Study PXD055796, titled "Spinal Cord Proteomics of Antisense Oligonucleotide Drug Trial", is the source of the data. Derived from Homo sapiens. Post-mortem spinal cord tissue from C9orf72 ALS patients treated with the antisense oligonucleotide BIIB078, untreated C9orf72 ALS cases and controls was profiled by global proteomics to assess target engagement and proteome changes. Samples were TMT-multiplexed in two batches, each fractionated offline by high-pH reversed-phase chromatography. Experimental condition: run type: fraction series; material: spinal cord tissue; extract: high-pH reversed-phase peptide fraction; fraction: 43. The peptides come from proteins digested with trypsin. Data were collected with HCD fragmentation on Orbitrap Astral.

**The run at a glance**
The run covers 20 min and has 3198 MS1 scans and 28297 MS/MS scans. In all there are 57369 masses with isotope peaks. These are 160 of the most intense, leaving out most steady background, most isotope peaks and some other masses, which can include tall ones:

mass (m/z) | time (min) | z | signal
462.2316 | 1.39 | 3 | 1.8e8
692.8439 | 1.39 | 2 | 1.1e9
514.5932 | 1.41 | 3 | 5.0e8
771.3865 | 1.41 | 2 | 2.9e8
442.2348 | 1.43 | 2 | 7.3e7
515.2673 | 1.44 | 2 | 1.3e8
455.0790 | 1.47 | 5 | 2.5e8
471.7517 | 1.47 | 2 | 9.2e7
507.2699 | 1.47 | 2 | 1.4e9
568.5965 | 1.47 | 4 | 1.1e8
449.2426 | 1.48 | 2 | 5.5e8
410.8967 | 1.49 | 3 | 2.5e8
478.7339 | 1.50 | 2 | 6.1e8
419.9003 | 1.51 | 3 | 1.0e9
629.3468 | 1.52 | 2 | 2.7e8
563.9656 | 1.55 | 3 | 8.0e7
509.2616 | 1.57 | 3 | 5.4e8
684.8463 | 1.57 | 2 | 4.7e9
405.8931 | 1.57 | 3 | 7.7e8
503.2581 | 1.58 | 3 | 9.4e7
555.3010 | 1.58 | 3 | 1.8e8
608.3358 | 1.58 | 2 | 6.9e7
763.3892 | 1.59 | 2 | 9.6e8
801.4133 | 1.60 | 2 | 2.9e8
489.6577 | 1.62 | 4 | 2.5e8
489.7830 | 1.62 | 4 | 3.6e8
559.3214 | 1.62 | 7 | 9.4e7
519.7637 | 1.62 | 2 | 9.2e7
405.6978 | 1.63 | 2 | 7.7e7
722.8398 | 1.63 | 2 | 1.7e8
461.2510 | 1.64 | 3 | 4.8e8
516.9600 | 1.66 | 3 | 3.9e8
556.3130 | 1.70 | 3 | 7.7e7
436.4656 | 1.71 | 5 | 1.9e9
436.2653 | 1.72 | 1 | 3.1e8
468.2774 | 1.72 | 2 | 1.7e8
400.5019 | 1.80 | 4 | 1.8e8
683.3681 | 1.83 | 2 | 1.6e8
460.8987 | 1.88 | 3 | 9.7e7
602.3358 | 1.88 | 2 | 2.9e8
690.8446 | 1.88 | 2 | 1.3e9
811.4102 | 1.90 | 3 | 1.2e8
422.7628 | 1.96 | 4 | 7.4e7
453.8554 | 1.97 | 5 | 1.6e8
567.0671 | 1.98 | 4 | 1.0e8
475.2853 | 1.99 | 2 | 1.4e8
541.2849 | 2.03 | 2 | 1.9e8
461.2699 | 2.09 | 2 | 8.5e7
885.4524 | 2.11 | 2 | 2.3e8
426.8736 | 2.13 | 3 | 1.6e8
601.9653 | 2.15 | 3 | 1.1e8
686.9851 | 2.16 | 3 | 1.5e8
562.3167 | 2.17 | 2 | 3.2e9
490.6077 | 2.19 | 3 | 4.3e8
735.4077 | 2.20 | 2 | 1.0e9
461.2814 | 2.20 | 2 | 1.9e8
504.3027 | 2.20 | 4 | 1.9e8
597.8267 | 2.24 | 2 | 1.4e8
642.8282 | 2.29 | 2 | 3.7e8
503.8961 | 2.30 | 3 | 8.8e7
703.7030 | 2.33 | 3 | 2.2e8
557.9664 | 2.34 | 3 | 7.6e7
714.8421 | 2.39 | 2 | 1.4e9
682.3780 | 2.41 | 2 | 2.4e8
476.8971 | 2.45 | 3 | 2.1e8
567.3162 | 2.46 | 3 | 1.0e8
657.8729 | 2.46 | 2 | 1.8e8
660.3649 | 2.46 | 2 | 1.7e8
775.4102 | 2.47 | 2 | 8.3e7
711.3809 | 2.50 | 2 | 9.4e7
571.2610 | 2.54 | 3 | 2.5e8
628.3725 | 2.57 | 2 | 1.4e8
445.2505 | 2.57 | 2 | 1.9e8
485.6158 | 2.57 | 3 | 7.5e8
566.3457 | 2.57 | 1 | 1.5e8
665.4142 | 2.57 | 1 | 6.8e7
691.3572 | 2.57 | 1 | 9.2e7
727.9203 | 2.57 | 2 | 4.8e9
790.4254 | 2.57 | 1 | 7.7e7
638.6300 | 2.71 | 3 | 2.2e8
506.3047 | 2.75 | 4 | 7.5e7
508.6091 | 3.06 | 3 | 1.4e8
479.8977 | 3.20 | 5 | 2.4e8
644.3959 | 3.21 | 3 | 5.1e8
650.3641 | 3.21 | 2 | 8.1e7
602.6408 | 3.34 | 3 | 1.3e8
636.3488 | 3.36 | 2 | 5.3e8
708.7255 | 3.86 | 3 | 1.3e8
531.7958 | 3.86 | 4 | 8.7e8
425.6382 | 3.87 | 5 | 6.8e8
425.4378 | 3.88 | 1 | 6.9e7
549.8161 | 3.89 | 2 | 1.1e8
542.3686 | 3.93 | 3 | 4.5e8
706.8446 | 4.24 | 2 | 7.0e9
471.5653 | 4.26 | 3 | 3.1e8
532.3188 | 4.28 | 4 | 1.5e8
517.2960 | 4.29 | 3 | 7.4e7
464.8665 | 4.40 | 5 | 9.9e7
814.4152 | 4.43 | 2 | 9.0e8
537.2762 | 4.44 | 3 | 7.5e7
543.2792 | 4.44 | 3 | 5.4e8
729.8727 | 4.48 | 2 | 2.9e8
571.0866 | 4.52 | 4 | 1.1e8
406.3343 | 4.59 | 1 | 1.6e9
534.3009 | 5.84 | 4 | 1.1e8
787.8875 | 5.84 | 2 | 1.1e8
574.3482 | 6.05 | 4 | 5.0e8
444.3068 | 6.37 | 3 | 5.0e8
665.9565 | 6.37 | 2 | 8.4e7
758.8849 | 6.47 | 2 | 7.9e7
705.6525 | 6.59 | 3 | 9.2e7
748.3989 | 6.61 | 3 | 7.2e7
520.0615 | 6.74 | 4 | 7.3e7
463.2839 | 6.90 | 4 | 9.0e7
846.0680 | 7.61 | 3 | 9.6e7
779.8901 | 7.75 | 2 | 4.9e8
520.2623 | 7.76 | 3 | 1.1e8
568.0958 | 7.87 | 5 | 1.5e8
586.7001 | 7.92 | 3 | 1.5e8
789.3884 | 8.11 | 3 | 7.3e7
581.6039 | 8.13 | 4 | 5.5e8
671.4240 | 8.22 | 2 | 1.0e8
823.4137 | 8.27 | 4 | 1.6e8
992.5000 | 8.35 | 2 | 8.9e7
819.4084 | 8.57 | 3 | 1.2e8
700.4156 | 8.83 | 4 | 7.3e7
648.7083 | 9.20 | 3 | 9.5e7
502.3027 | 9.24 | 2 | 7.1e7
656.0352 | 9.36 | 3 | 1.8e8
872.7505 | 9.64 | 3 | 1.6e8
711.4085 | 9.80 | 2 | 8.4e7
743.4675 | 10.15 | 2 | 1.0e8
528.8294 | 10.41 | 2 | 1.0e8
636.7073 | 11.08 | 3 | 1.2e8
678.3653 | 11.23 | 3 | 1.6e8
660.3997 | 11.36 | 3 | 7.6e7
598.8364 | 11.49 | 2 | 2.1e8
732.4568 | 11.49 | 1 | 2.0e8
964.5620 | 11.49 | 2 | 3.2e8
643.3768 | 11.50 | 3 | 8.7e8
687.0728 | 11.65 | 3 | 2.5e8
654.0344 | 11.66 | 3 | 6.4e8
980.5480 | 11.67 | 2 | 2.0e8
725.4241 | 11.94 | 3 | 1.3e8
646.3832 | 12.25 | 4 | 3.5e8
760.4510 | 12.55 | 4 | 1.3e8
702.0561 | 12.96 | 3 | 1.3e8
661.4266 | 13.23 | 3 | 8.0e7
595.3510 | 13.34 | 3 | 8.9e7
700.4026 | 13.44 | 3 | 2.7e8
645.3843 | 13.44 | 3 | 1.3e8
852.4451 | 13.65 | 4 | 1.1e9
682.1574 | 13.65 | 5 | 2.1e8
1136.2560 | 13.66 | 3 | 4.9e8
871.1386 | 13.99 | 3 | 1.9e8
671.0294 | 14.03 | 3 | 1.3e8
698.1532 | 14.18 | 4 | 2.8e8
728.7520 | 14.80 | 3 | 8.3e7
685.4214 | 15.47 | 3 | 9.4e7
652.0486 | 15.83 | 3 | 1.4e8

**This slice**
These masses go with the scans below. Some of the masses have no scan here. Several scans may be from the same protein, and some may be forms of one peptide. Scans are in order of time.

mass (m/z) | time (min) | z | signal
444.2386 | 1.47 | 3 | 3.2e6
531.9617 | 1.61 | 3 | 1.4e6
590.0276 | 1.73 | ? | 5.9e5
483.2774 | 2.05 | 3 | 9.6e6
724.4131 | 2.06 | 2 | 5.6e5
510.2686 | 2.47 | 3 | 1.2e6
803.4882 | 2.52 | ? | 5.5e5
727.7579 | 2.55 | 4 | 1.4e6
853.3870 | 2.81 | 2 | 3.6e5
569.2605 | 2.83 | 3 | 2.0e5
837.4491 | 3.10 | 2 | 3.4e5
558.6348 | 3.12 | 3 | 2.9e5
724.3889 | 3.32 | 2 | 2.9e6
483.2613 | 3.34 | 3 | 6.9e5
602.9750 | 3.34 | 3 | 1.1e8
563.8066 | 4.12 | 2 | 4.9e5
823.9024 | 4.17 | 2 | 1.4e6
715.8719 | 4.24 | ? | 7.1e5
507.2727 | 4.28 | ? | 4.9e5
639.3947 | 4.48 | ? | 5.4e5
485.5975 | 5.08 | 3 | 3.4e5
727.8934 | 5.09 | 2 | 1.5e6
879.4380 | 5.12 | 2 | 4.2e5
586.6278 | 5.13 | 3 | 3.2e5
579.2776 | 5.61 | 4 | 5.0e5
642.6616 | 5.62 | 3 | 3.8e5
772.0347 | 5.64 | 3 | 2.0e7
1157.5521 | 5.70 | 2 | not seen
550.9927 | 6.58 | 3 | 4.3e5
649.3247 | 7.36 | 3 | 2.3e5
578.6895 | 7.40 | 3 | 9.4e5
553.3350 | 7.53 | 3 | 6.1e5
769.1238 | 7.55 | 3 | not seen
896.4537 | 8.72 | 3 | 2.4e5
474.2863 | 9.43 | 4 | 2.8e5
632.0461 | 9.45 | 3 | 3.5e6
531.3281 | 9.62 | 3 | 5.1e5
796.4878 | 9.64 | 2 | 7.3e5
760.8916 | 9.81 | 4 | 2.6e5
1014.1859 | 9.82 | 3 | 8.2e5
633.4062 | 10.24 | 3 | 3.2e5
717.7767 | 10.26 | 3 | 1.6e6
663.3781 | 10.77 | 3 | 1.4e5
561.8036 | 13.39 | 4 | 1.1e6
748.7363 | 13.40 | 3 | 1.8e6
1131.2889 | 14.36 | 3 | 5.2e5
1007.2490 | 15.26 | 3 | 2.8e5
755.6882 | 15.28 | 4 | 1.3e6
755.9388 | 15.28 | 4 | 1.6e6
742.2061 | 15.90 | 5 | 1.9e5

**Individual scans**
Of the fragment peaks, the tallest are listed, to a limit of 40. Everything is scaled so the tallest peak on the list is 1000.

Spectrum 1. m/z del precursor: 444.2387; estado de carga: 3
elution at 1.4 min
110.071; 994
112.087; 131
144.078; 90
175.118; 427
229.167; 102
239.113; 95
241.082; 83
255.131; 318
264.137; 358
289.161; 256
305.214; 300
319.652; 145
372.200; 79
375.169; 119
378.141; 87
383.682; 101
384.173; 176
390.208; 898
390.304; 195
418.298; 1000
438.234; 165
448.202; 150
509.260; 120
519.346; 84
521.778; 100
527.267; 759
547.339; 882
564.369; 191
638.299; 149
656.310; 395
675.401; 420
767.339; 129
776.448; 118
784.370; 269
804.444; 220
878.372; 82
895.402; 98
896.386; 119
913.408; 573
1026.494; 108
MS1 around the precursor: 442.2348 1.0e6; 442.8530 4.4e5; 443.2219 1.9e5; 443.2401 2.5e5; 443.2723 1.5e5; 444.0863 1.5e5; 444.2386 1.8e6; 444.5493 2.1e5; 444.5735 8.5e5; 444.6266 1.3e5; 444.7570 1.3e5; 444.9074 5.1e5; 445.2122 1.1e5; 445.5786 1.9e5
Ions assigned:
imm. H: 110.07
imm. R-17: 112.09
y1: 175.12
internal-HT: 239.11
y4-18^2+: 255.13
y4^2+: 264.14
y2: 289.16
whole tag: 305.21
y5-18^2+: 319.65
y3-18: 372.20
y6-18^2+: 383.68
y6-17^2+: 384.17
y3: 390.21
a1: 390.30
b1: 418.30
prec-18^3+: 438.23
y7-18^2+: 448.20
y4-18: 509.26
a2: 519.35
b6^2+: 521.78
y4: 527.27
b2: 547.34
y5-18: 638.30
y5: 656.31
b3: 675.40
y6-17: 767.34
a4: 776.45
y6: 784.37
b4: 804.44
y7-18: 895.40
y7-17: 896.39
y7: 913.41
Rank 1: [+304.2071]-LEQEHTNR
Match confidence: confident, 99%

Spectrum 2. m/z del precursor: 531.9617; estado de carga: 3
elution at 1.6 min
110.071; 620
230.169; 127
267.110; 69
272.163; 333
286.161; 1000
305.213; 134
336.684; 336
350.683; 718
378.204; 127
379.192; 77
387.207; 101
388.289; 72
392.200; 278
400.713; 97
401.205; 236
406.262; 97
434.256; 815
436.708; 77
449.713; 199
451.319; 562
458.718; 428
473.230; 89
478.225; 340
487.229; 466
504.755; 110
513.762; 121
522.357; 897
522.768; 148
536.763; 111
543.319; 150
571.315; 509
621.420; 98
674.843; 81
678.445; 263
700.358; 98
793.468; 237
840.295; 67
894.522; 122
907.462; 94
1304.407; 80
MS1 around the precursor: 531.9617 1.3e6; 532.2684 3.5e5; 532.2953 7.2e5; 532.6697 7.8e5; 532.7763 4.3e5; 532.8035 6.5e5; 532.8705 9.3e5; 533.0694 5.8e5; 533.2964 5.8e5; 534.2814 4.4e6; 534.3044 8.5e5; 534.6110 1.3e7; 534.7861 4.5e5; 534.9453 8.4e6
Ions assigned:
imm. H: 110.07
internal-HE: 267.11
b2^2+: 286.16
whole tag: 305.21
b3^2+: 350.68
b4-18^2+: 392.20
b4^2+: 401.21
a1: 406.26
b1: 434.26
b5-18^2+: 449.71
y1: 451.32
b5^2+: 458.72
b6-18^2+: 478.23
b6^2+: 487.23
y2: 522.36
b7^2+: 536.76
a2: 543.32
b2: 571.32
y3: 621.42
y4: 678.45
b3: 700.36
y5: 793.47
y6: 894.52
Rank 1: [+304.2071]-EHETN[+0.9840]GVAK[+304.2071]
Match confidence: confident, 99%

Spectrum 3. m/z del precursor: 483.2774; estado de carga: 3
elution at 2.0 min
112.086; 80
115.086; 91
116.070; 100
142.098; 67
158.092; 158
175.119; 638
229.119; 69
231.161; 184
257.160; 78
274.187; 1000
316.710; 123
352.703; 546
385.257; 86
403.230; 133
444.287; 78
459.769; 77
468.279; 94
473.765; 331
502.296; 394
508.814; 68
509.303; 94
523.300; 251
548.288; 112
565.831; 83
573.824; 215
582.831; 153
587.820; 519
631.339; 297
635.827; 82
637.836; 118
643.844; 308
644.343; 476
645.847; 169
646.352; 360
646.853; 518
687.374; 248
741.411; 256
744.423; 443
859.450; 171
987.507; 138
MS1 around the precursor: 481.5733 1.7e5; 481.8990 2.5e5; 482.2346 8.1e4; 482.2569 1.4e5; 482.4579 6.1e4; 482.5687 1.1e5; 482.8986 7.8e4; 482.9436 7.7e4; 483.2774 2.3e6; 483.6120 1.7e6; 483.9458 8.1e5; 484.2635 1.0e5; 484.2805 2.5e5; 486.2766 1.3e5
Ions assigned:
imm. R-17: 112.09
y1-17: 158.09
y1: 175.12
internal-DL: 229.12
b1^2+: 231.16
y2-17: 257.16
y2: 274.19
b3^2+: 352.70
y3: 403.23
b5^2+: 473.77
y4: 502.30
b6^2+: 523.30
b7^2+: 587.82
y5: 631.34
b3-17: 687.37
y6: 744.42
y7: 859.45
y8: 987.51
Rank 1: [+304.2071]-RQDLEVEVR
Match confidence: confident, 99%

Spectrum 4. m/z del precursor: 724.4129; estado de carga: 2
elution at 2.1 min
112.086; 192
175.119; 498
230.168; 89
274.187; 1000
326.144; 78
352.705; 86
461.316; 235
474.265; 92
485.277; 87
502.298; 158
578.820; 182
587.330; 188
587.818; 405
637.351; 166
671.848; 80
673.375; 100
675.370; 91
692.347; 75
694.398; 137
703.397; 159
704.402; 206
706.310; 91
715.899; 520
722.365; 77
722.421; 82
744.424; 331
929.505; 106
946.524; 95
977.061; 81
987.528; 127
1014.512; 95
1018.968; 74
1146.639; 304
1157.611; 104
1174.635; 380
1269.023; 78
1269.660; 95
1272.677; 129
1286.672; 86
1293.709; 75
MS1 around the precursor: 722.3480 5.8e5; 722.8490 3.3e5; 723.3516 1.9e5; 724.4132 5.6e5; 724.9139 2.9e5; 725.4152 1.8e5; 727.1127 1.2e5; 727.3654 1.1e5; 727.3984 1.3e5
The same neutral mass as scan 3, in a different charge state and at about the same time. Recurring here: scan 3's b7^2+, y1, y2, y4 and y6.
Ions assigned:
imm. R-17: 112.09
y1: 175.12
y2: 274.19
b1: 461.32
y4-17: 485.28
y4: 502.30
b7-18^2+: 578.82
b7^2+: 587.82
b8^2+: 637.35
b3: 704.40
prec-17^2+: 715.90
y6: 744.42
b5-17: 929.51
b5: 946.52
a7: 1146.64
b7-17: 1157.61
b7: 1174.64
Rank 1: [+304.2071]-RQDLEVEVR
Match confidence: confident, 98%

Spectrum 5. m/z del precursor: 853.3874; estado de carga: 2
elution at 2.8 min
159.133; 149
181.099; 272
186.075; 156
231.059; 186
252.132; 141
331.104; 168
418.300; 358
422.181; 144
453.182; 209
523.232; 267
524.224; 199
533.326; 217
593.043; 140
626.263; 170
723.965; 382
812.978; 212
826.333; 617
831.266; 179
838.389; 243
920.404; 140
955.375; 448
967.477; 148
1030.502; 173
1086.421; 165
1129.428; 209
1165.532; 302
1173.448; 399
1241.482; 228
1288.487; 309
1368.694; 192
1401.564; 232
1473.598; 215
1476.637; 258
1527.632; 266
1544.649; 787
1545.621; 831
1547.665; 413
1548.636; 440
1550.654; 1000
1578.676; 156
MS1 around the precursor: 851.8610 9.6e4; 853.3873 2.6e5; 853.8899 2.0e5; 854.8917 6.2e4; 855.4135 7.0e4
Ions assigned:
b1: 418.30
y3: 422.18
y4: 523.23
b2: 533.33
y7: 826.33
y8: 955.38
b6: 967.48
y9: 1086.42
b8-18: 1165.53
y10: 1173.45
y11: 1288.49
Rank 1: [+304.2071]-LDSMESSETSC[+57.0215]R
Match confidence: confident, 99%

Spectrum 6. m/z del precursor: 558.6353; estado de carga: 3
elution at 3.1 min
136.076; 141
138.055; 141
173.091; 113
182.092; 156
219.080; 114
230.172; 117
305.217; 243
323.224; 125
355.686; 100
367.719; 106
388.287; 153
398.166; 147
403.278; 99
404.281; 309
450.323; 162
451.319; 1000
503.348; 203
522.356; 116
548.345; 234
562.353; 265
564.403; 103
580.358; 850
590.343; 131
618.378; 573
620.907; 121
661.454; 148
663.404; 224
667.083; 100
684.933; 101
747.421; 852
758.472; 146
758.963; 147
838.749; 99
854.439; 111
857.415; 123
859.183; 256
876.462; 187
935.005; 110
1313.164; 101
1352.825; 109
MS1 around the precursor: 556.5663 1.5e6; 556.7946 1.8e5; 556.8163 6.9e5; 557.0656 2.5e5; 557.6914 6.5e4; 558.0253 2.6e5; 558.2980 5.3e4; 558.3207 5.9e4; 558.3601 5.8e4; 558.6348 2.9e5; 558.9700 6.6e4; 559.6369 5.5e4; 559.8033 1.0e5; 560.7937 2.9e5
Ions assigned:
internal-AM[+15.9949]: 219.08
y3-17^2+: 355.69
b1: 404.28
y1: 451.32
b2: 503.35
y2-18: 562.35
y2: 580.36
b3: 618.38
b4: 747.42
b5: 876.46
Rank 1: [+304.2071]-VVDEEAM[+15.9949]EK[+304.2071]
Match confidence: confident, 99%

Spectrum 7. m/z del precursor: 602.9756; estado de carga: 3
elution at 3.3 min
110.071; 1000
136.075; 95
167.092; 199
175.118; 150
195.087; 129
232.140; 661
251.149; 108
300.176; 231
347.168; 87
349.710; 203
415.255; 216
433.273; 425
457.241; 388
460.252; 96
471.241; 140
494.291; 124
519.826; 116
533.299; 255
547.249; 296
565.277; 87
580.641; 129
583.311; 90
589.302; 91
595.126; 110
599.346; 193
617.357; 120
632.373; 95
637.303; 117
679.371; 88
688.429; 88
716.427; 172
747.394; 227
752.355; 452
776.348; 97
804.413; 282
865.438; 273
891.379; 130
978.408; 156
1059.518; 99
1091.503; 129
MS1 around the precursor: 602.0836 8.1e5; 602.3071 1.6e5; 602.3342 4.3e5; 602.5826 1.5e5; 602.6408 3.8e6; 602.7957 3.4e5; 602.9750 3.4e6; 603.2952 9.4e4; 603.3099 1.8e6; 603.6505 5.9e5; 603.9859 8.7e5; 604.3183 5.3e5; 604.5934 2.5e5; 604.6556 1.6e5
Ions assigned:
y1: 175.12
y3: 347.17
b1: 433.27
y5: 547.25
b3-18: 599.35
b3: 617.36
a4: 688.43
b4: 716.43
y8: 776.35
y9: 891.38
y10: 978.41
y11: 1091.50
Rank 1: [+304.2071]-QPSVISDASAAEGDR
Match confidence: confident, 98%

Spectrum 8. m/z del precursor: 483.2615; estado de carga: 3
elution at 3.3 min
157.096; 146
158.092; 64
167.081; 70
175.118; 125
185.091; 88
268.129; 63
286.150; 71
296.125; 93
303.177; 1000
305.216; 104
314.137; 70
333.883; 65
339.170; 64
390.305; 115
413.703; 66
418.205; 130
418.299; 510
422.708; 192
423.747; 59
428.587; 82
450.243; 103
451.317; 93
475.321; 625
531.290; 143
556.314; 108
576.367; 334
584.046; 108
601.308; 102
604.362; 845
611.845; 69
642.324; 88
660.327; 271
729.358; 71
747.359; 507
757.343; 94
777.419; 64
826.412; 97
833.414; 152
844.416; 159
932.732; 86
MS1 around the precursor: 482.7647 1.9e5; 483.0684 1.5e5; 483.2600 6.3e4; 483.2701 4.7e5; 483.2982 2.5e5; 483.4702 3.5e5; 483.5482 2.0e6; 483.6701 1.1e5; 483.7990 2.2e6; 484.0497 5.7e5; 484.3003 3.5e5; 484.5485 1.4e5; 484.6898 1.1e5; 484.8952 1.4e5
Ions assigned:
internal-PS-28: 157.10
y1-17: 158.09
internal-PS-18: 167.08
y1: 175.12
internal-PS: 185.09
y2-17: 286.15
internal-EPS-18: 296.13
y2: 303.18
whole tag: 305.22
internal-EPS: 314.14
a1: 390.31
y7-18^2+: 413.70
y3: 418.21
b1: 418.30
y7^2+: 422.71
b2: 475.32
y4: 531.29
a3: 576.37
b3: 604.36
y5-18: 642.32
y5: 660.33
y6-18: 729.36
y6: 747.36
y7-18: 826.41
y7: 844.42
Rank 1: [+304.2071]-LGEPSEIDQR
Match confidence: confident, 99%

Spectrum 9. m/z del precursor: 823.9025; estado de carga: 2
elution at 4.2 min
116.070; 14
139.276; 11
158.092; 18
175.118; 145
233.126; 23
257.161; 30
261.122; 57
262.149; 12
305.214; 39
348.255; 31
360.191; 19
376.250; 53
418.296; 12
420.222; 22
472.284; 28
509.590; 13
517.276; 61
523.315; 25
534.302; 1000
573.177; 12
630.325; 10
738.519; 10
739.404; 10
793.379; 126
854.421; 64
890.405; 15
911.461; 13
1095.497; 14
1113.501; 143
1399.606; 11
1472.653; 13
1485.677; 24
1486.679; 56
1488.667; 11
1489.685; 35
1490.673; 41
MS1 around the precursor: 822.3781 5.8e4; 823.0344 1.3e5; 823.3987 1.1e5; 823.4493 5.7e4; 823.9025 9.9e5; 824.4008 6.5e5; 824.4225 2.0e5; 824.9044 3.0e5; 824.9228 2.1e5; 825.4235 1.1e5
Ions assigned:
y1-17: 158.09
y1: 175.12
internal-PY-28: 233.13
y2-17: 257.16
internal-PY: 261.12
whole tag: 305.21
a1: 348.26
internal-PYV: 360.19
b1: 376.25
y3-17: 420.22
y4-17: 517.28
b2: 523.32
y4: 534.30
b4: 739.40
y7: 793.38
b5: 854.42
y8-18: 890.41
b8-18: 1095.50
b8: 1113.50
Rank 1: [+304.2071]-AFSEDGSDPYVR
Match confidence: confident, 99%

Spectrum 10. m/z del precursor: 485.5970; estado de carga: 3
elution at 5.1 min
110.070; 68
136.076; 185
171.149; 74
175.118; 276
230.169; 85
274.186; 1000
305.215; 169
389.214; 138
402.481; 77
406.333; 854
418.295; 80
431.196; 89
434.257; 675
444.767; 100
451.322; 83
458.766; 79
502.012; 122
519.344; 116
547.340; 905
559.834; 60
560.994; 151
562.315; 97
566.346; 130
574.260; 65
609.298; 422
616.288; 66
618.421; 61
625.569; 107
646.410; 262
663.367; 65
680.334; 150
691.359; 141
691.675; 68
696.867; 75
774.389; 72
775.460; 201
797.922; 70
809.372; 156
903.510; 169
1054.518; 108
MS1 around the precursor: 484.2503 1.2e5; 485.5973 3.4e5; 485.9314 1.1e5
Ions assigned:
imm. Y: 136.08
y1: 175.12
y2: 274.19
whole tag: 305.22
y3: 389.21
b1: 434.26
a2: 519.34
b2: 547.34
y5: 609.30
b3: 646.41
y6: 680.33
y7: 809.37
b6: 903.51
Rank 1: [+304.2071]-ELVEAGYDVR
Match confidence: confident, 99%

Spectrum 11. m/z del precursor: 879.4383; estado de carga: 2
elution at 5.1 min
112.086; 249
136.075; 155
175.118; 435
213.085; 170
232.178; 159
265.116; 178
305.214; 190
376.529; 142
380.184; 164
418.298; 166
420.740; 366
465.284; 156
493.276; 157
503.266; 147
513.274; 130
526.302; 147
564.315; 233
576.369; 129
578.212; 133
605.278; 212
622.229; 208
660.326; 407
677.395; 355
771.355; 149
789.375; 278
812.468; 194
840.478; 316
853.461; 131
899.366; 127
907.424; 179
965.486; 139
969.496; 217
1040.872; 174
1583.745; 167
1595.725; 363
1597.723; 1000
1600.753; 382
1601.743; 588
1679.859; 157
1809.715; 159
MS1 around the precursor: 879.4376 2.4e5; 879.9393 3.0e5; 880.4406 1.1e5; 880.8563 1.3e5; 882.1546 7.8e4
Ions assigned:
imm. R-17: 112.09
imm. Y: 136.08
y1: 175.12
whole tag: 305.21
a2: 465.28
b2: 493.28
y4-18: 513.27
b3: 564.32
y5: 660.33
b4: 677.40
y6-18: 771.36
y6: 789.38
b6: 969.50
b11: 1583.75
Rank 1: [+304.2071]-GMALYEEEQVER
Match confidence: confident, 99%

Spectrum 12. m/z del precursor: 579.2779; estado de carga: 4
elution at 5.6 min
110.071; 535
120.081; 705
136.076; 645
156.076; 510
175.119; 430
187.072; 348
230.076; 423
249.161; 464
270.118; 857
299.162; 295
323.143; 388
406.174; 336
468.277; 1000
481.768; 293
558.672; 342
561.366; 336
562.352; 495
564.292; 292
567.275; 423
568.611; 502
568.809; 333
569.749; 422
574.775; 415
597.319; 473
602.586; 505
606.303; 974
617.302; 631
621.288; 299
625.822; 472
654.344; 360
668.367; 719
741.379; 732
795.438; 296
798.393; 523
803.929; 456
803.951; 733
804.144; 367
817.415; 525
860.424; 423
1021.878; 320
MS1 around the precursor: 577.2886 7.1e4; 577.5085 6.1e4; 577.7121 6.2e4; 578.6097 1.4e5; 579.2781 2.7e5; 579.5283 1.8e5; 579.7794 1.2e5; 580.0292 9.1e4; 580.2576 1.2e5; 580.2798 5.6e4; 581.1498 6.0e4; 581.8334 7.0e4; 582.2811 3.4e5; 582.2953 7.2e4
Ions assigned:
imm. H: 110.07
imm. Y: 136.08
y1: 156.08
internal-DGG: 230.08
y2: 270.12
y3-18: 323.14
b1: 468.28
prec-18^4+: 574.78
b2: 597.32
y5: 617.30
b3: 654.34
b4: 741.38
b5: 798.39
y7: 817.42
Rank 1: [+304.2071]-YEGSGEDGGAAAQSLYIANH
Match confidence: probable, 90%

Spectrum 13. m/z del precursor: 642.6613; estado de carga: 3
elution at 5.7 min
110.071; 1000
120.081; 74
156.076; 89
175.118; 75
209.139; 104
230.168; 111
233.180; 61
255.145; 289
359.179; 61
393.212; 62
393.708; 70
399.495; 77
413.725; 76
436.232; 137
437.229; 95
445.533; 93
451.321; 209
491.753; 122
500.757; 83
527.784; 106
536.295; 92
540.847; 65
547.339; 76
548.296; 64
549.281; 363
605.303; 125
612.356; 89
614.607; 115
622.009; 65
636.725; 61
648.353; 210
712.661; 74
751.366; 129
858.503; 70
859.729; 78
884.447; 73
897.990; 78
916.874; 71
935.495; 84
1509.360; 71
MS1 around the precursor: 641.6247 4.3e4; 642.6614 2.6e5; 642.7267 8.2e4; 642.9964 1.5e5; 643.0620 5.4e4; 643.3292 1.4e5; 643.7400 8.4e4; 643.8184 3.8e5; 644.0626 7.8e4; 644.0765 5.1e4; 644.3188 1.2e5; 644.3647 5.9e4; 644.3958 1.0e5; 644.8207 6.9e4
Ions assigned:
imm. H: 110.07
y2: 255.15
b4^2+: 393.21
b6-18^2+: 491.75
b6^2+: 500.76
b2: 549.28
b3: 648.35
b10^2+: 751.37
Rank 1: [+304.2071]-EDVHSQVIC[+57.0215]EVAHV
Match confidence: likely, 80%

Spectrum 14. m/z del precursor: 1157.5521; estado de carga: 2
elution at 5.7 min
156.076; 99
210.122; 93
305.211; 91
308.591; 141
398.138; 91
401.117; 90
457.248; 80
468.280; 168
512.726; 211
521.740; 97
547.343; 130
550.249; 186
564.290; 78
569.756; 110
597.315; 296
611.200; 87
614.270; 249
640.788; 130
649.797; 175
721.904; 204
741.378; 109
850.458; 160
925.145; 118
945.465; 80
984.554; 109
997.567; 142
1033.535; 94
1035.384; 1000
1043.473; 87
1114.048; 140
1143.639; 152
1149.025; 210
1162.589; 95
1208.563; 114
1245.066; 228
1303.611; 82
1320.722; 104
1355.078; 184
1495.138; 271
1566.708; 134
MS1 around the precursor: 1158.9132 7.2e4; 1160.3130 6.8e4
Same neutral mass as scan 12, in a different charge state and at about the same time. Shared peaks include scan 12's b1, b2, b4 and y1.
Ions assigned:
y1: 156.08
whole tag: 305.21
b1: 468.28
b2: 597.32
b4: 741.38
y8: 945.47
prec-17^2+: 1149.03
b14-18: 1566.71
Rank 1: [+304.2071]-YEGSGEDGGAAAQSLYIANH
Match confidence: likely, 70%

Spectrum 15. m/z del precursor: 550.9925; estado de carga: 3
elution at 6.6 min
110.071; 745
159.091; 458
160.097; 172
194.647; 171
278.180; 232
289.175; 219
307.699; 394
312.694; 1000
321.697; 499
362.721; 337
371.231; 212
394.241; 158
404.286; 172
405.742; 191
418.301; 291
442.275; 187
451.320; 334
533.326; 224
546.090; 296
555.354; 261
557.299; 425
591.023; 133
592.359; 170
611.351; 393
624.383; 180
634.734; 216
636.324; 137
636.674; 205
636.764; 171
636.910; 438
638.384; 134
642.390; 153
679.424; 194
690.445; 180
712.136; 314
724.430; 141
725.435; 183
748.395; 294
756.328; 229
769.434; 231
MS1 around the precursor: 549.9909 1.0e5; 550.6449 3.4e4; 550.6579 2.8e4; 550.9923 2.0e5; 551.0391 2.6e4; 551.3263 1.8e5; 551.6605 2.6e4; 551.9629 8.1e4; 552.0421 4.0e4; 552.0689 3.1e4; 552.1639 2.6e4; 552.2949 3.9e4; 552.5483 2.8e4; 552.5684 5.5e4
Ions assigned:
imm. H: 110.07
imm. W: 159.09
b2^2+: 278.18
b3-18^2+: 312.69
b3^2+: 321.70
y3^2+: 362.72
b4^2+: 371.23
b1: 418.30
y1: 451.32
b2: 555.35
y2: 611.35
b3-18: 624.38
b3: 642.39
y3: 724.43
Rank 1: [+304.2071]-LHSVWLC[+57.0215]K[+304.2071]
Match confidence: confident, 99%

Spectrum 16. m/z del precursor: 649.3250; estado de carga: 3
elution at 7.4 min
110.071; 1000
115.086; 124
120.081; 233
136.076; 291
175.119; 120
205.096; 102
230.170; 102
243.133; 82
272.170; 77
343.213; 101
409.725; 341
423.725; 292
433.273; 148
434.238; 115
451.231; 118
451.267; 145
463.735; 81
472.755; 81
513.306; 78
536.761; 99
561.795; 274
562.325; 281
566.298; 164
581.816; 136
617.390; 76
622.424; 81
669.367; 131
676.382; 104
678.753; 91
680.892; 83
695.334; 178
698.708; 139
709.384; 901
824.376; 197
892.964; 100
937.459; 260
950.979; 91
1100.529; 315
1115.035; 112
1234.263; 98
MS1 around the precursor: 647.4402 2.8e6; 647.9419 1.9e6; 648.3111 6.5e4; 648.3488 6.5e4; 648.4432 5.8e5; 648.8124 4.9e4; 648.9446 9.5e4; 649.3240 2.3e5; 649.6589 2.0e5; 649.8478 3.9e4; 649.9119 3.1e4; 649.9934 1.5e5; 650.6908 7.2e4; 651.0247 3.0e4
Ions assigned:
imm. H: 110.07
imm. F: 120.08
imm. Y: 136.08
y1: 175.12
internal-IE: 243.13
b4^2+: 423.73
b1: 433.27
y3-17: 434.24
y3: 451.27
b6^2+: 561.80
b2: 562.33
y4: 566.30
y5: 695.33
b3: 709.38
y6: 824.38
y7: 937.46
y8: 1100.53
Rank 1: [+304.2071]-QEFHYIEEDLYR
Match confidence: confident, 99%

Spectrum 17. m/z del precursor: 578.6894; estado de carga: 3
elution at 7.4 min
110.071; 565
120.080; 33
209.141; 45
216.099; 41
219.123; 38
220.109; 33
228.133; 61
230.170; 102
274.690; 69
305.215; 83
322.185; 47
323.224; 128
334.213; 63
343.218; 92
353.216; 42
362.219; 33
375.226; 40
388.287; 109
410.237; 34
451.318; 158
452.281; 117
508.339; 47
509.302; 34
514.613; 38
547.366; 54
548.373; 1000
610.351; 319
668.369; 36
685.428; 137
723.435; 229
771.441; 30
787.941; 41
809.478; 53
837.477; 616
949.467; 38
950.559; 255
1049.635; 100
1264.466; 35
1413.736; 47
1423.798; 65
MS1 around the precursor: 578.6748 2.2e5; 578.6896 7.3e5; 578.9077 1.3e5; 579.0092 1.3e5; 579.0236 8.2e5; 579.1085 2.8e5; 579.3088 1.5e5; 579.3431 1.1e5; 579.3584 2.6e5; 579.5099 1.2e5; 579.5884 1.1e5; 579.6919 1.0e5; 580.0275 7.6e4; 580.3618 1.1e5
Ions assigned:
imm. H: 110.07
imm. F: 120.08
internal-IN: 228.13
y2^2+: 274.69
whole tag: 305.22
y3^2+: 343.22
y1: 451.32
b1: 452.28
b2: 509.30
y2: 548.37
b3: 610.35
y3: 685.43
b4: 723.44
a5: 809.48
b5: 837.48
b6: 950.56
b7: 1049.64
Rank 1: [+304.2071]-FGTINIVHPK[+304.2071]
Match confidence: confident, 99%

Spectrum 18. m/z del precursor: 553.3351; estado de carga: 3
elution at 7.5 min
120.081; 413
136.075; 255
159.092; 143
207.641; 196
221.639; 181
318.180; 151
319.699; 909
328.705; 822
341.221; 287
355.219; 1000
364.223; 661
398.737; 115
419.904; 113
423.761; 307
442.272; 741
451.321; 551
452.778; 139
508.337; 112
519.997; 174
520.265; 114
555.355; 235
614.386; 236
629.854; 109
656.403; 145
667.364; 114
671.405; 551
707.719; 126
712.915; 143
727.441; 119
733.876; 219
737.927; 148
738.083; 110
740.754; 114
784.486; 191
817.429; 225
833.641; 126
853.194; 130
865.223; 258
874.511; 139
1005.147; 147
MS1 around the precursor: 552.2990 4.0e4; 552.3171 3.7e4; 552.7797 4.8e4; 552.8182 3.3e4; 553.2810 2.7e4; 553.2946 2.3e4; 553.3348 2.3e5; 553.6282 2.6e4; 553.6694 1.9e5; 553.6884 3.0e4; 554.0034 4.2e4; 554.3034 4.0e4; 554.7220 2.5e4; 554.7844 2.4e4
Ions assigned:
imm. F: 120.08
imm. Y: 136.08
b1^2+: 221.64
internal-FLG: 318.18
b3-18^2+: 319.70
b3^2+: 328.71
b4-18^2+: 355.22
b4^2+: 364.22
b1: 442.27
y1: 451.32
b2: 555.36
y2: 614.39
b3: 656.40
y3: 671.41
b4: 727.44
y4: 784.49
b5: 874.51
Rank 1: [+304.2071]-HLTAFLGYK[+304.2071]
Match confidence: confident, 99%

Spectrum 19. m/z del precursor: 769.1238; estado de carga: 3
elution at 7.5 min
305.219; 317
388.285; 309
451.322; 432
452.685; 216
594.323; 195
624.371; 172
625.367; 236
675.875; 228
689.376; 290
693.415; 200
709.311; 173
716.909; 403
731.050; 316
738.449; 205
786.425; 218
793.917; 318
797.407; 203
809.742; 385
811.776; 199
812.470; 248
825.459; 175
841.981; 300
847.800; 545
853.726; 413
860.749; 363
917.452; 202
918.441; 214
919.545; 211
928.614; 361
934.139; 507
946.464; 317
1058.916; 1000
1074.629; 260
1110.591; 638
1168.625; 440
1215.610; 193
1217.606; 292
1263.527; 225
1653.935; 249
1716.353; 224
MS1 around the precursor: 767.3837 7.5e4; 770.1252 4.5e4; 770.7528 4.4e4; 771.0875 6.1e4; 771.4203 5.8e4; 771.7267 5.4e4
Ions assigned:
y1: 451.32
b6^2+: 689.38
b8^2+: 786.43
y11^2+: 919.55
y6: 928.61
Rank 1: [+304.2071]-YC[+57.0215]GPYK[+304.2071]PPGILK[+304.2071]
Match confidence: probable, 90%

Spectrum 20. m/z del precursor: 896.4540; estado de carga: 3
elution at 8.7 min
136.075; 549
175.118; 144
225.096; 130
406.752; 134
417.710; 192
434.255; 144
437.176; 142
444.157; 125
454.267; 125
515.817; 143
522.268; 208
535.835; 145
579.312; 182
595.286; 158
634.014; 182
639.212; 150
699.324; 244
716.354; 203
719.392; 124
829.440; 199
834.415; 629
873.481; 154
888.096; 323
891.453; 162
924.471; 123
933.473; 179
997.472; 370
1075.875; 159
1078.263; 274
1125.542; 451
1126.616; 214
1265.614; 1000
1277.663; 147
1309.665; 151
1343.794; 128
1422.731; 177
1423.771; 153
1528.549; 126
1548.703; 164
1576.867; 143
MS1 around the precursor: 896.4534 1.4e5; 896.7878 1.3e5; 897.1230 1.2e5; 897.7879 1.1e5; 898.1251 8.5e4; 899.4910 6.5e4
Ions assigned:
imm. Y: 136.08
y1: 175.12
internal-SH: 225.10
b1: 434.26
internal-PDSH: 437.18
y6-17: 699.32
y6: 716.35
b4: 719.39
y7: 829.44
b5: 834.42
b6: 997.47
b7: 1125.54
y11: 1265.61
b9: 1309.67
b10: 1422.73
Rank 1: [+304.2071]-EVGEDYQIAIPDSHLPVSEER
Match confidence: confident, 99%

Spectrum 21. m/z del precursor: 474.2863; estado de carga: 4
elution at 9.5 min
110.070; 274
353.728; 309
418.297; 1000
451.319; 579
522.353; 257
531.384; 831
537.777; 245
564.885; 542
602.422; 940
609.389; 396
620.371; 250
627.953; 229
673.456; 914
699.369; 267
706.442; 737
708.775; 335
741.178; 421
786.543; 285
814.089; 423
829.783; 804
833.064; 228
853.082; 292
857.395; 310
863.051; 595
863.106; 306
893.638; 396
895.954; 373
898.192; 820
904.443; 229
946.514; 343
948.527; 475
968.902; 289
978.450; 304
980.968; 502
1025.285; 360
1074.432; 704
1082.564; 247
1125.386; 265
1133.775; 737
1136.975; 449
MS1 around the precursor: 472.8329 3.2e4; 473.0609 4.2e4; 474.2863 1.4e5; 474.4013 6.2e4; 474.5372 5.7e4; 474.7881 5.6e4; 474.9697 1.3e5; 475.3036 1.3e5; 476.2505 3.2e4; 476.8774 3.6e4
Ions assigned:
y4^2+: 353.73
b1: 418.30
y1: 451.32
y2: 522.35
b2: 531.38
b3: 602.42
y3: 609.39
b4: 673.46
y4: 706.44
b5: 786.54
Rank 1: [+304.2071]-LLAALGGNSSPSAK[+304.2071]
Match confidence: confident, 99%

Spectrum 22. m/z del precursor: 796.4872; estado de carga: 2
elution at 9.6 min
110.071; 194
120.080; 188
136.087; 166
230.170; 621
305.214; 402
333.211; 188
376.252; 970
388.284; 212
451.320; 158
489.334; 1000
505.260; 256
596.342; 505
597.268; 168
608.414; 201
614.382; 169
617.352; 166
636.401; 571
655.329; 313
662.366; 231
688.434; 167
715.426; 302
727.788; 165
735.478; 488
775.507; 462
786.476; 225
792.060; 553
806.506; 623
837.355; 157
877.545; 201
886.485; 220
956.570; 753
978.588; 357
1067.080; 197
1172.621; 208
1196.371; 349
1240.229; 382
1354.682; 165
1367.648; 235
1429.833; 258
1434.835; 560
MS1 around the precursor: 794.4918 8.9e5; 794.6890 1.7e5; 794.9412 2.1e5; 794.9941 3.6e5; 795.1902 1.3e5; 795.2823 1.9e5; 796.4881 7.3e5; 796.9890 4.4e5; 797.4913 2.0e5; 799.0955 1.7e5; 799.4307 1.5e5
Ions assigned:
imm. F: 120.08
whole tag: 305.21
b1: 376.25
y1: 451.32
b2: 489.33
a3: 608.41
y2: 614.38
b3: 636.40
y3: 715.43
b4: 735.48
y4: 786.48
b5: 806.51
b6: 877.55
y6: 956.57
b7: 978.59
Rank 1: [+304.2071]-ALFVAATYK[+304.2071]
Match confidence: confident, 99%

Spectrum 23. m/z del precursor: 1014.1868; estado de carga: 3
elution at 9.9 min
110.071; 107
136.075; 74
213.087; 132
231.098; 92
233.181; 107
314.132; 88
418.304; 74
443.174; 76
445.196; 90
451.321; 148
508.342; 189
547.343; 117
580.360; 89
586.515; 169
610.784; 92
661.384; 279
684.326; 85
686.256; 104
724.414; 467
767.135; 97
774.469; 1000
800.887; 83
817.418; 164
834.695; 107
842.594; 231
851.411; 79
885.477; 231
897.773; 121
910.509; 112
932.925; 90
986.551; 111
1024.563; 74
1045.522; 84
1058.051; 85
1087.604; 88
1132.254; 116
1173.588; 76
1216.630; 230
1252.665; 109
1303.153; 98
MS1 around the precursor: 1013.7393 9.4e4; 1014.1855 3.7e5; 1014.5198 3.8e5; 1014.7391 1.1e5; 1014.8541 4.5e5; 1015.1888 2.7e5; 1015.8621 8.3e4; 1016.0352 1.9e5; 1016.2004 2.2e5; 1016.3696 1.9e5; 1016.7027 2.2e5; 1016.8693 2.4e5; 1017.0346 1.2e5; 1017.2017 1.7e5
Ions assigned:
internal-PD: 213.09
internal-TE: 231.10
b1: 418.30
internal-ETVD: 445.20
y1: 451.32
y2: 508.34
b2: 547.34
b3: 661.38
y4: 724.41
b4: 774.47
y6: 910.51
b6: 986.55
y7: 1024.56
b7: 1087.60
b8: 1216.63
y9: 1252.67
Rank 1: [+304.2071]-LENLPDTEDQETVDINSVSEGK[+304.2071]
Match confidence: confident, 99%

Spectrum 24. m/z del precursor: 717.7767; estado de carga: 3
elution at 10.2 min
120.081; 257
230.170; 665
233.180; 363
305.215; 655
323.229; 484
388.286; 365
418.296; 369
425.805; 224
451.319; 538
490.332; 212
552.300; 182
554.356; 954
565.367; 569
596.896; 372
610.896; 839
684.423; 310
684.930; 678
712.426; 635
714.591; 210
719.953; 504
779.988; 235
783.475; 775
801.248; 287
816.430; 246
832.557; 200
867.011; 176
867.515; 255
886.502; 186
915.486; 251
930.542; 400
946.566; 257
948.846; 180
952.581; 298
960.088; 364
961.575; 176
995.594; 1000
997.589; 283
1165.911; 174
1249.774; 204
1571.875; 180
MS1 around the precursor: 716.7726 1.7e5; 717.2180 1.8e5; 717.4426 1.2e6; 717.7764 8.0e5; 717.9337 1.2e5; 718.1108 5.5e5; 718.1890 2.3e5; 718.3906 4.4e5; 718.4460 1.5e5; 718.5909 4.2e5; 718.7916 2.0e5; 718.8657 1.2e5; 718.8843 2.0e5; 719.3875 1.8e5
Ions assigned: -
Rank 1: no reliable match

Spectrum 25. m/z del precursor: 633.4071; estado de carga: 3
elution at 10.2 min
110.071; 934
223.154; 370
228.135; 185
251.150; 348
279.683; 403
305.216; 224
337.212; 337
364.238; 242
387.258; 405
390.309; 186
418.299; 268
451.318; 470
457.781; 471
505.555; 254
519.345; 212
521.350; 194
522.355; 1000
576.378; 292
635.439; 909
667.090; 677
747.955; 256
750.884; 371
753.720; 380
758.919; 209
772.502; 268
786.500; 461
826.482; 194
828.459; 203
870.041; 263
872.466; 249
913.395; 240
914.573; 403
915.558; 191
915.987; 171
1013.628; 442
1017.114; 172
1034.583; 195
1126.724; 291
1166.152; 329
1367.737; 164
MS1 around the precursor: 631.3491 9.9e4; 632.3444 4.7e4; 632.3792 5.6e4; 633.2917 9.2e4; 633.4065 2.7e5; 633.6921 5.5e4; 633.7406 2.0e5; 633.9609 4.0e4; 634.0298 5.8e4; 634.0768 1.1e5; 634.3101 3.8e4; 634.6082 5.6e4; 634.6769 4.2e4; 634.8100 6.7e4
Ions assigned:
imm. H: 110.07
internal-IH-28: 223.15
internal-QV: 228.14
internal-IH: 251.15
whole tag: 305.22
a1: 390.31
b1: 418.30
y1: 451.32
b2: 519.35
y2: 522.36
b3: 576.38
y3: 635.44
y4: 772.50
b5: 786.50
b6: 914.57
b7: 1013.63
b8: 1126.72
Rank 1: [+304.2071]-LTGPIQVIHLAK[+304.2071]
Match confidence: confident, 99%

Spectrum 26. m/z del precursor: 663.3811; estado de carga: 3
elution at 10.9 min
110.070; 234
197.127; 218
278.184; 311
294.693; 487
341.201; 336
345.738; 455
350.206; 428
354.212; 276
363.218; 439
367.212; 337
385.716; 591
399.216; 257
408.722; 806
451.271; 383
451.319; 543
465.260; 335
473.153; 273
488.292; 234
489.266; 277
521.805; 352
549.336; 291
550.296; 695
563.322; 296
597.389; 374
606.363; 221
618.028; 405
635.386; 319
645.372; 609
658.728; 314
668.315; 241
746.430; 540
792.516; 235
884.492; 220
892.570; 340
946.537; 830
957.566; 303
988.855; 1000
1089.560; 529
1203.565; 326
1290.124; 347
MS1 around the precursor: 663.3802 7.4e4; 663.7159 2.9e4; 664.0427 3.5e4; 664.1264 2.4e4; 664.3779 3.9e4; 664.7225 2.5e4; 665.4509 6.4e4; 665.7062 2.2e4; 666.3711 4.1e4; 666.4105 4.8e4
Ions assigned:
imm. H: 110.07
b2^2+: 278.18
b4^2+: 408.72
y3: 451.27
b5^2+: 465.26
b6^2+: 521.81
b7-18^2+: 563.32
y5: 645.37
y8: 946.54
Rank 1: [+304.2071]-LHTC[+57.0215]LLTSLPPLYR
Match confidence: probable, 90%

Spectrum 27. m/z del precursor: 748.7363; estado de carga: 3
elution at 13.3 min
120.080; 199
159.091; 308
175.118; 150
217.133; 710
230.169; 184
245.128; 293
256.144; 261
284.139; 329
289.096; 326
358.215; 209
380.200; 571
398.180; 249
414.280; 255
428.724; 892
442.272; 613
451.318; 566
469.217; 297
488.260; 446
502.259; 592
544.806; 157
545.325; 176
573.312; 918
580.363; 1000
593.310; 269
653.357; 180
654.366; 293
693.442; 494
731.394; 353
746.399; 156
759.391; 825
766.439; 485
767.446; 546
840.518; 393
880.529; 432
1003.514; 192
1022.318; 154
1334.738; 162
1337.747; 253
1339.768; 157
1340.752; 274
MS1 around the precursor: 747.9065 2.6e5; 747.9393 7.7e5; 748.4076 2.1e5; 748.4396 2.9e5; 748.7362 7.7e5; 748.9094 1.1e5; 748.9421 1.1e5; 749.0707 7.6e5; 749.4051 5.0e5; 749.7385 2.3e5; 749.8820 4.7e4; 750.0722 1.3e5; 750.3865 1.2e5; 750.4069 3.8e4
Ions assigned:
imm. F: 120.08
imm. W: 159.09
internal-PF-28: 217.13
internal-PF: 245.13
internal-WP-28: 256.14
internal-WP: 284.14
internal-C[+57.0215]Q: 289.10
internal-PFI: 358.22
b3^2+: 380.20
a1: 414.28
b4^2+: 428.72
b1: 442.27
y1: 451.32
b5^2+: 502.26
a2: 545.33
b2: 573.31
y2: 580.36
y3: 693.44
a3: 731.39
b3: 759.39
y4: 840.52
b5: 1003.51
Rank 1: [+304.2071]-HMWPFIC[+57.0215]QFIEK[+304.2071]
Match confidence: confident, 99%

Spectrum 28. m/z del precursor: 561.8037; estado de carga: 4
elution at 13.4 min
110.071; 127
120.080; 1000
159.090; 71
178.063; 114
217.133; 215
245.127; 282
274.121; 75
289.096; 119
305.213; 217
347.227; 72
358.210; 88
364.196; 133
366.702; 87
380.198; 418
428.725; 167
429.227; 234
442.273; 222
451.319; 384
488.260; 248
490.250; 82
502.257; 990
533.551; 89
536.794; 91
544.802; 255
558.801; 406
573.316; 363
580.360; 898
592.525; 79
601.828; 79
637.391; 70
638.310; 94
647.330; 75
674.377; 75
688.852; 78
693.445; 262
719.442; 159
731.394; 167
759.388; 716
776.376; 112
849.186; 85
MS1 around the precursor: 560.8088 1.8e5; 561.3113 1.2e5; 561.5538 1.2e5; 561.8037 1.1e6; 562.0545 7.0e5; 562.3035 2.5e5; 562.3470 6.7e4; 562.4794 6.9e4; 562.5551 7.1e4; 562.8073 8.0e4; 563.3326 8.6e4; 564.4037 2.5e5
The same neutral mass as scan 27, at another charge and at about the same time. Recurring here: scan 27's b2, b3, b3^2+, b4^2+, b5^2+, y1, y2 and y3.
Ions assigned:
imm. H: 110.07
imm. F: 120.08
imm. W: 159.09
internal-PF-28: 217.13
internal-PF: 245.13
internal-IC[+57.0215]: 274.12
internal-C[+57.0215]Q: 289.10
whole tag: 305.21
y3^2+: 347.23
internal-PFI: 358.21
b3^2+: 380.20
b4^2+: 428.73
b1: 442.27
y1: 451.32
b5^2+: 502.26
b6^2+: 558.80
b2: 573.32
y2: 580.36
y3: 693.45
a3: 731.39
b3: 759.39
b9^2+: 776.38
Rank 1: [+304.2071]-HMWPFIC[+57.0215]QFIEK[+304.2071]
Match confidence: confident, 99%

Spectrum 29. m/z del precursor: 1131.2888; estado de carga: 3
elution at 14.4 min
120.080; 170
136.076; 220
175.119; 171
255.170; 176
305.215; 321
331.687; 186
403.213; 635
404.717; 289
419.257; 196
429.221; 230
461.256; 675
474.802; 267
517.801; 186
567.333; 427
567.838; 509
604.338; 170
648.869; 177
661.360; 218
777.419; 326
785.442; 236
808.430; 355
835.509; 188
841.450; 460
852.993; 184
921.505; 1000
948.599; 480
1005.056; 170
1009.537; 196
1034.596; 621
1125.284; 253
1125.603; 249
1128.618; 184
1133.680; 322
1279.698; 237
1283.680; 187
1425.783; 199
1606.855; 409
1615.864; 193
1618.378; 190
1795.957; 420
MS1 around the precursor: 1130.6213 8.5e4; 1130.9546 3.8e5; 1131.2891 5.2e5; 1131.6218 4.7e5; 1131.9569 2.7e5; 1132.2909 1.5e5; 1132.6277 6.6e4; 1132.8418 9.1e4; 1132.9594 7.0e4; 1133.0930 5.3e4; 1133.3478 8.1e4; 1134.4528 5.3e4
Ions assigned:
imm. F: 120.08
imm. Y: 136.08
y1: 175.12
whole tag: 305.22
y3: 403.21
b1: 419.26
y5^2+: 474.80
b3: 604.34
b4: 661.36
y10^2+: 777.42
b5: 808.43
y4: 835.51
y11^2+: 841.45
b6: 921.51
y5: 948.60
b7: 1034.60
prec-17^3+: 1125.28
b9-17: 1279.70
y9: 1425.78
y12: 1795.96
Rank 1: [+304.2071]-NGQGFILVYSLVNQQSFQDIK[+304.2071]PMR with an M+1 precursor
Match confidence: confident, 99%

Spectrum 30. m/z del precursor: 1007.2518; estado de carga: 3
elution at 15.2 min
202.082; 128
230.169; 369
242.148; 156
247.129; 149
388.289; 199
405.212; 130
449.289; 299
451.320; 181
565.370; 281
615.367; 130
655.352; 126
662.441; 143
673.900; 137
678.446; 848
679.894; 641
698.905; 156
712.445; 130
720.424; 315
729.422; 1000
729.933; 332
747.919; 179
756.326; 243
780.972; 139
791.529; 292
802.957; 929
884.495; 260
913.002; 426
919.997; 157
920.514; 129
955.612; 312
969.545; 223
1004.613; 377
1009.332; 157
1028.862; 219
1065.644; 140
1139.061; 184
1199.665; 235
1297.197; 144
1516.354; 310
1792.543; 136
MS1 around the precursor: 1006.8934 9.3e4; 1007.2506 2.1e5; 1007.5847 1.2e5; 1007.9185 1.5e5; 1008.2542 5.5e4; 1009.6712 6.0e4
Ions assigned:
internal-LQ: 242.15
internal-LQY: 405.21
y1: 451.32
y3: 678.45
b6^2+: 679.89
b7-18^2+: 720.42
b7^2+: 729.42
y4: 791.53
b8^2+: 802.96
b9^2+: 884.50
b10^2+: 913.00
b11^2+: 969.55
Rank 1: [+304.2071]-VK[+304.2071]YEETVFYGLQYILNK[+304.2071]
Match confidence: confident, 99%

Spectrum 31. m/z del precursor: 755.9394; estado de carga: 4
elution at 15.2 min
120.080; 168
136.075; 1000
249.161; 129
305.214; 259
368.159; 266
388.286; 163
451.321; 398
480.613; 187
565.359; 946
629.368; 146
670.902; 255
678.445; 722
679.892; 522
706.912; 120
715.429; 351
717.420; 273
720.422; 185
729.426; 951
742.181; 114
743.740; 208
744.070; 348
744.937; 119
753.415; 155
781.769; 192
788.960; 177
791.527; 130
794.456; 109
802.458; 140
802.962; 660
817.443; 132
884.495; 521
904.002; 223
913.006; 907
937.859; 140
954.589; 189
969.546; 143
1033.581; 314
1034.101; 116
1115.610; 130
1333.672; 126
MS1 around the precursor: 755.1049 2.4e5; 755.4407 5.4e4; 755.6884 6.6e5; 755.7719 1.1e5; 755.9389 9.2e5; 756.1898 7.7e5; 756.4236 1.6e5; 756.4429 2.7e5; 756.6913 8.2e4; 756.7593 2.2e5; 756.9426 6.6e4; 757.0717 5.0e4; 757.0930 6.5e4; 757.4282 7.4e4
Ions assigned:
imm. F: 120.08
imm. Y: 136.08
whole tag: 305.21
internal-FYG: 368.16
y1: 451.32
y2: 565.36
b5^2+: 629.37
y3: 678.45
b6^2+: 679.89
b7-18^2+: 720.42
b7^2+: 729.43
y4: 791.53
b8-17^2+: 794.46
b8^2+: 802.96
b9^2+: 884.50
b10-18^2+: 904.00
b10^2+: 913.01
y5: 954.59
b11^2+: 969.55
b12^2+: 1033.58
Rank 1: [+304.2071]-VK[+304.2071]YEETVFYGLQYILNK[+304.2071] with an M+1 precursor
Match confidence: confident, 99%

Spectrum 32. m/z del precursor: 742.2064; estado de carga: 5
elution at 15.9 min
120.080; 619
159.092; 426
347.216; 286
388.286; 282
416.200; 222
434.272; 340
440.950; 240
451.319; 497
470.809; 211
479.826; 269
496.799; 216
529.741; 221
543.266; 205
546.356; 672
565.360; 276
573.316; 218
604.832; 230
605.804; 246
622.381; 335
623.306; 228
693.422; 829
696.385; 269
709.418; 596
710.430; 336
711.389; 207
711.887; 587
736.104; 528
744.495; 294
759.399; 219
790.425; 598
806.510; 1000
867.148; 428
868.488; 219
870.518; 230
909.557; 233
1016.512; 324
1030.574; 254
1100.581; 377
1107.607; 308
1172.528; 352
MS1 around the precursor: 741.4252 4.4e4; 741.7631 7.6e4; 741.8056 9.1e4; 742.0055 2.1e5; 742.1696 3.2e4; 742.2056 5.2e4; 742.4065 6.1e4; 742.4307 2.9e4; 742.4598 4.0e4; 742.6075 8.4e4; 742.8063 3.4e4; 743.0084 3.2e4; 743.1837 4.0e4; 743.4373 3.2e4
Ions assigned:
imm. F: 120.08
imm. W: 159.09
y1: 451.32
b2: 546.36
y2: 565.36
y3: 622.38
b3: 693.42
y4: 709.42
b4: 806.51
b6: 1107.61
Rank 1: [+304.2071]-QIFLWDVNTLTALTASNNTVTTSSLSGNK[+304.2071] with an M+2 precursor
Match confidence: probable, 90%

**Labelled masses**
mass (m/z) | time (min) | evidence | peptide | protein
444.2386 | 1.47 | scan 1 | [+304.2071]-LEQEHTNR | SLK
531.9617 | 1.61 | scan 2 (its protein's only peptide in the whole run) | [+304.2071]-EHETN[+0.9840]GVAK[+304.2071] | STAT1 (rests on one peptide)
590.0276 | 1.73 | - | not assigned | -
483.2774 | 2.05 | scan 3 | [+304.2071]-RQDLEVEVR | ESYT2
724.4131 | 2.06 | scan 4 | [+304.2071]-RQDLEVEVR | ESYT2
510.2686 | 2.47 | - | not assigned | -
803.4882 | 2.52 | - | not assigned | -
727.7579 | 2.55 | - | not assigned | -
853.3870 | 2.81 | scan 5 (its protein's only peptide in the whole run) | [+304.2071]-LDSMESSETSC[+57.0215]R | PRKAB2 (rests on one peptide)
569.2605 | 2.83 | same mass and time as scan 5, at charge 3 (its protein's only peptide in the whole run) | [+304.2071]-LDSMESSETSC[+57.0215]R | PRKAB2 (rests on one peptide)
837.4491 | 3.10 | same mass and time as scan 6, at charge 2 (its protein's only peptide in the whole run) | [+304.2071]-VVDEEAM[+15.9949]EK[+304.2071] | JMJD7 (or a close relative) (rests on one peptide)
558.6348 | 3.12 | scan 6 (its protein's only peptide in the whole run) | [+304.2071]-VVDEEAM[+15.9949]EK[+304.2071] | JMJD7 (or a close relative) (rests on one peptide)
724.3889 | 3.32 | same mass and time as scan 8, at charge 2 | [+304.2071]-LGEPSEIDQR | WASHC4
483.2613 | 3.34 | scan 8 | [+304.2071]-LGEPSEIDQR | WASHC4
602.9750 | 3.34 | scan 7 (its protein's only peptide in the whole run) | [+304.2071]-QPSVISDASAAEGDR | KAZN (rests on one peptide)
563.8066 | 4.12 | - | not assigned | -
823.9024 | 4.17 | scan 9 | [+304.2071]-AFSEDGSDPYVR | ESYT2
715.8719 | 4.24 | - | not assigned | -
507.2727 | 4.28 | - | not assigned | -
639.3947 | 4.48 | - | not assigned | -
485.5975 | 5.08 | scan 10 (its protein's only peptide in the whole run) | [+304.2071]-ELVEAGYDVR | ZDHHC17 (or a close relative) (rests on one peptide)
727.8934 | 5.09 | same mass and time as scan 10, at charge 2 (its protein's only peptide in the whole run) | [+304.2071]-ELVEAGYDVR | ZDHHC17 (or a close relative) (rests on one peptide)
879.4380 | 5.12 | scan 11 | [+304.2071]-GMALYEEEQVER | RPH3A
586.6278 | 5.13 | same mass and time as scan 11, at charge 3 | [+304.2071]-GMALYEEEQVER | RPH3A
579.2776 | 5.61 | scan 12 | [+304.2071]-YEGSGEDGGAAAQSLYIANH | ALDOC
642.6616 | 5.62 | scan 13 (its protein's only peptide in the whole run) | [+304.2071]-EDVHSQVIC[+57.0215]EVAHV (uncertain) | SIRPA (or a close relative), if the peptide is right (rests on one peptide)
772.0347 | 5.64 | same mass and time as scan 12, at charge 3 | [+304.2071]-YEGSGEDGGAAAQSLYIANH | ALDOC
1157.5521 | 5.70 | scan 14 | [+304.2071]-YEGSGEDGGAAAQSLYIANH (uncertain) | ALDOC, if the peptide is right
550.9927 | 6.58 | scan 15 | [+304.2071]-LHSVWLC[+57.0215]K[+304.2071] | RPH3A
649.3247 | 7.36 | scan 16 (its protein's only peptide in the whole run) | [+304.2071]-QEFHYIEEDLYR | GOLGA5 (rests on one peptide)
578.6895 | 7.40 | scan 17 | [+304.2071]-FGTINIVHPK[+304.2071] | PSAT1
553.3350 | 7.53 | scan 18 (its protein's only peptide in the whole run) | [+304.2071]-HLTAFLGYK[+304.2071] | RPL3 (or a close relative) (rests on one peptide)
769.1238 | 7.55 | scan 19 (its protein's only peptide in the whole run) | [+304.2071]-YC[+57.0215]GPYK[+304.2071]PPGILK[+304.2071] | AGA (rests on one peptide)
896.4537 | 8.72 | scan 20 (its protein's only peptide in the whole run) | [+304.2071]-EVGEDYQIAIPDSHLPVSEER | ARHGEF12 (rests on one peptide)
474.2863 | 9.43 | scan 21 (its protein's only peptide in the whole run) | [+304.2071]-LLAALGGNSSPSAK[+304.2071] | RPLP2 (rests on one peptide)
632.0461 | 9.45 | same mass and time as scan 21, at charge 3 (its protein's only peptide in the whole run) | [+304.2071]-LLAALGGNSSPSAK[+304.2071] | RPLP2 (rests on one peptide)
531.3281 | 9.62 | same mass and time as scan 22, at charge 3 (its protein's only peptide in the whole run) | [+304.2071]-ALFVAATYK[+304.2071] | RPN2 (rests on one peptide)
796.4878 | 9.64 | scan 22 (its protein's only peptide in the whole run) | [+304.2071]-ALFVAATYK[+304.2071] | RPN2 (rests on one peptide)
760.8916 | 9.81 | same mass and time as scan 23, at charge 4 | [+304.2071]-LENLPDTEDQETVDINSVSEGK[+304.2071] | SLK
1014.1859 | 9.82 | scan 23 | [+304.2071]-LENLPDTEDQETVDINSVSEGK[+304.2071] | SLK
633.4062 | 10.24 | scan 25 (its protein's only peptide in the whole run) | [+304.2071]-LTGPIQVIHLAK[+304.2071] | FYB1 (rests on one peptide)
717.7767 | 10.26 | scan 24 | not assigned | -
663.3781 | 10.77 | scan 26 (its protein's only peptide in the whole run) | [+304.2071]-LHTC[+57.0215]LLTSLPPLYR | DMXL2 (rests on one peptide)
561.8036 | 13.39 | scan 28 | [+304.2071]-HMWPFIC[+57.0215]QFIEK[+304.2071] | ESYT2
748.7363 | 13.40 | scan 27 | [+304.2071]-HMWPFIC[+57.0215]QFIEK[+304.2071] | ESYT2
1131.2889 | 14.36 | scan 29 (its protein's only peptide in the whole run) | [+304.2071]-NGQGFILVYSLVNQQSFQDIK[+304.2071]PMR with an M+1 precursor | RAP2C (or a close relative) (rests on one peptide)
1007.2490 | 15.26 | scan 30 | [+304.2071]-VK[+304.2071]YEETVFYGLQYILNK[+304.2071] | NAMPT
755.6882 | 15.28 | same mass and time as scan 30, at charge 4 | [+304.2071]-VK[+304.2071]YEETVFYGLQYILNK[+304.2071] | NAMPT
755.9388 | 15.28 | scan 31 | [+304.2071]-VK[+304.2071]YEETVFYGLQYILNK[+304.2071] with an M+1 precursor | NAMPT
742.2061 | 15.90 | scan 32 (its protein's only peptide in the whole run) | [+304.2071]-QIFLWDVNTLTALTASNNTVTTSSLSGNK[+304.2071] with an M+2 precursor | WDR48 (rests on one peptide)

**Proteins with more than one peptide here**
- Scans 1 and 23: 2 peptides of STE20-like serine/threonine-protein kinase (SLK, Q9H2G2). These scans cover residues 430-451 and 892-899 of its 1235 residues.
- Scans 3, 4, 9, 27 and 28: 3 peptides of Extended synaptotagmin-2 (ESYT2, A0FGR8). These scans cover residues 204-215, 597-605 and 815-826 of its 921 residues.
- Scans 11 and 15: 2 peptides of Rabphilin-3A (RPH3A, Q9Y2J0). These scans cover residues 134-141 and 533-544 of its 694 residues.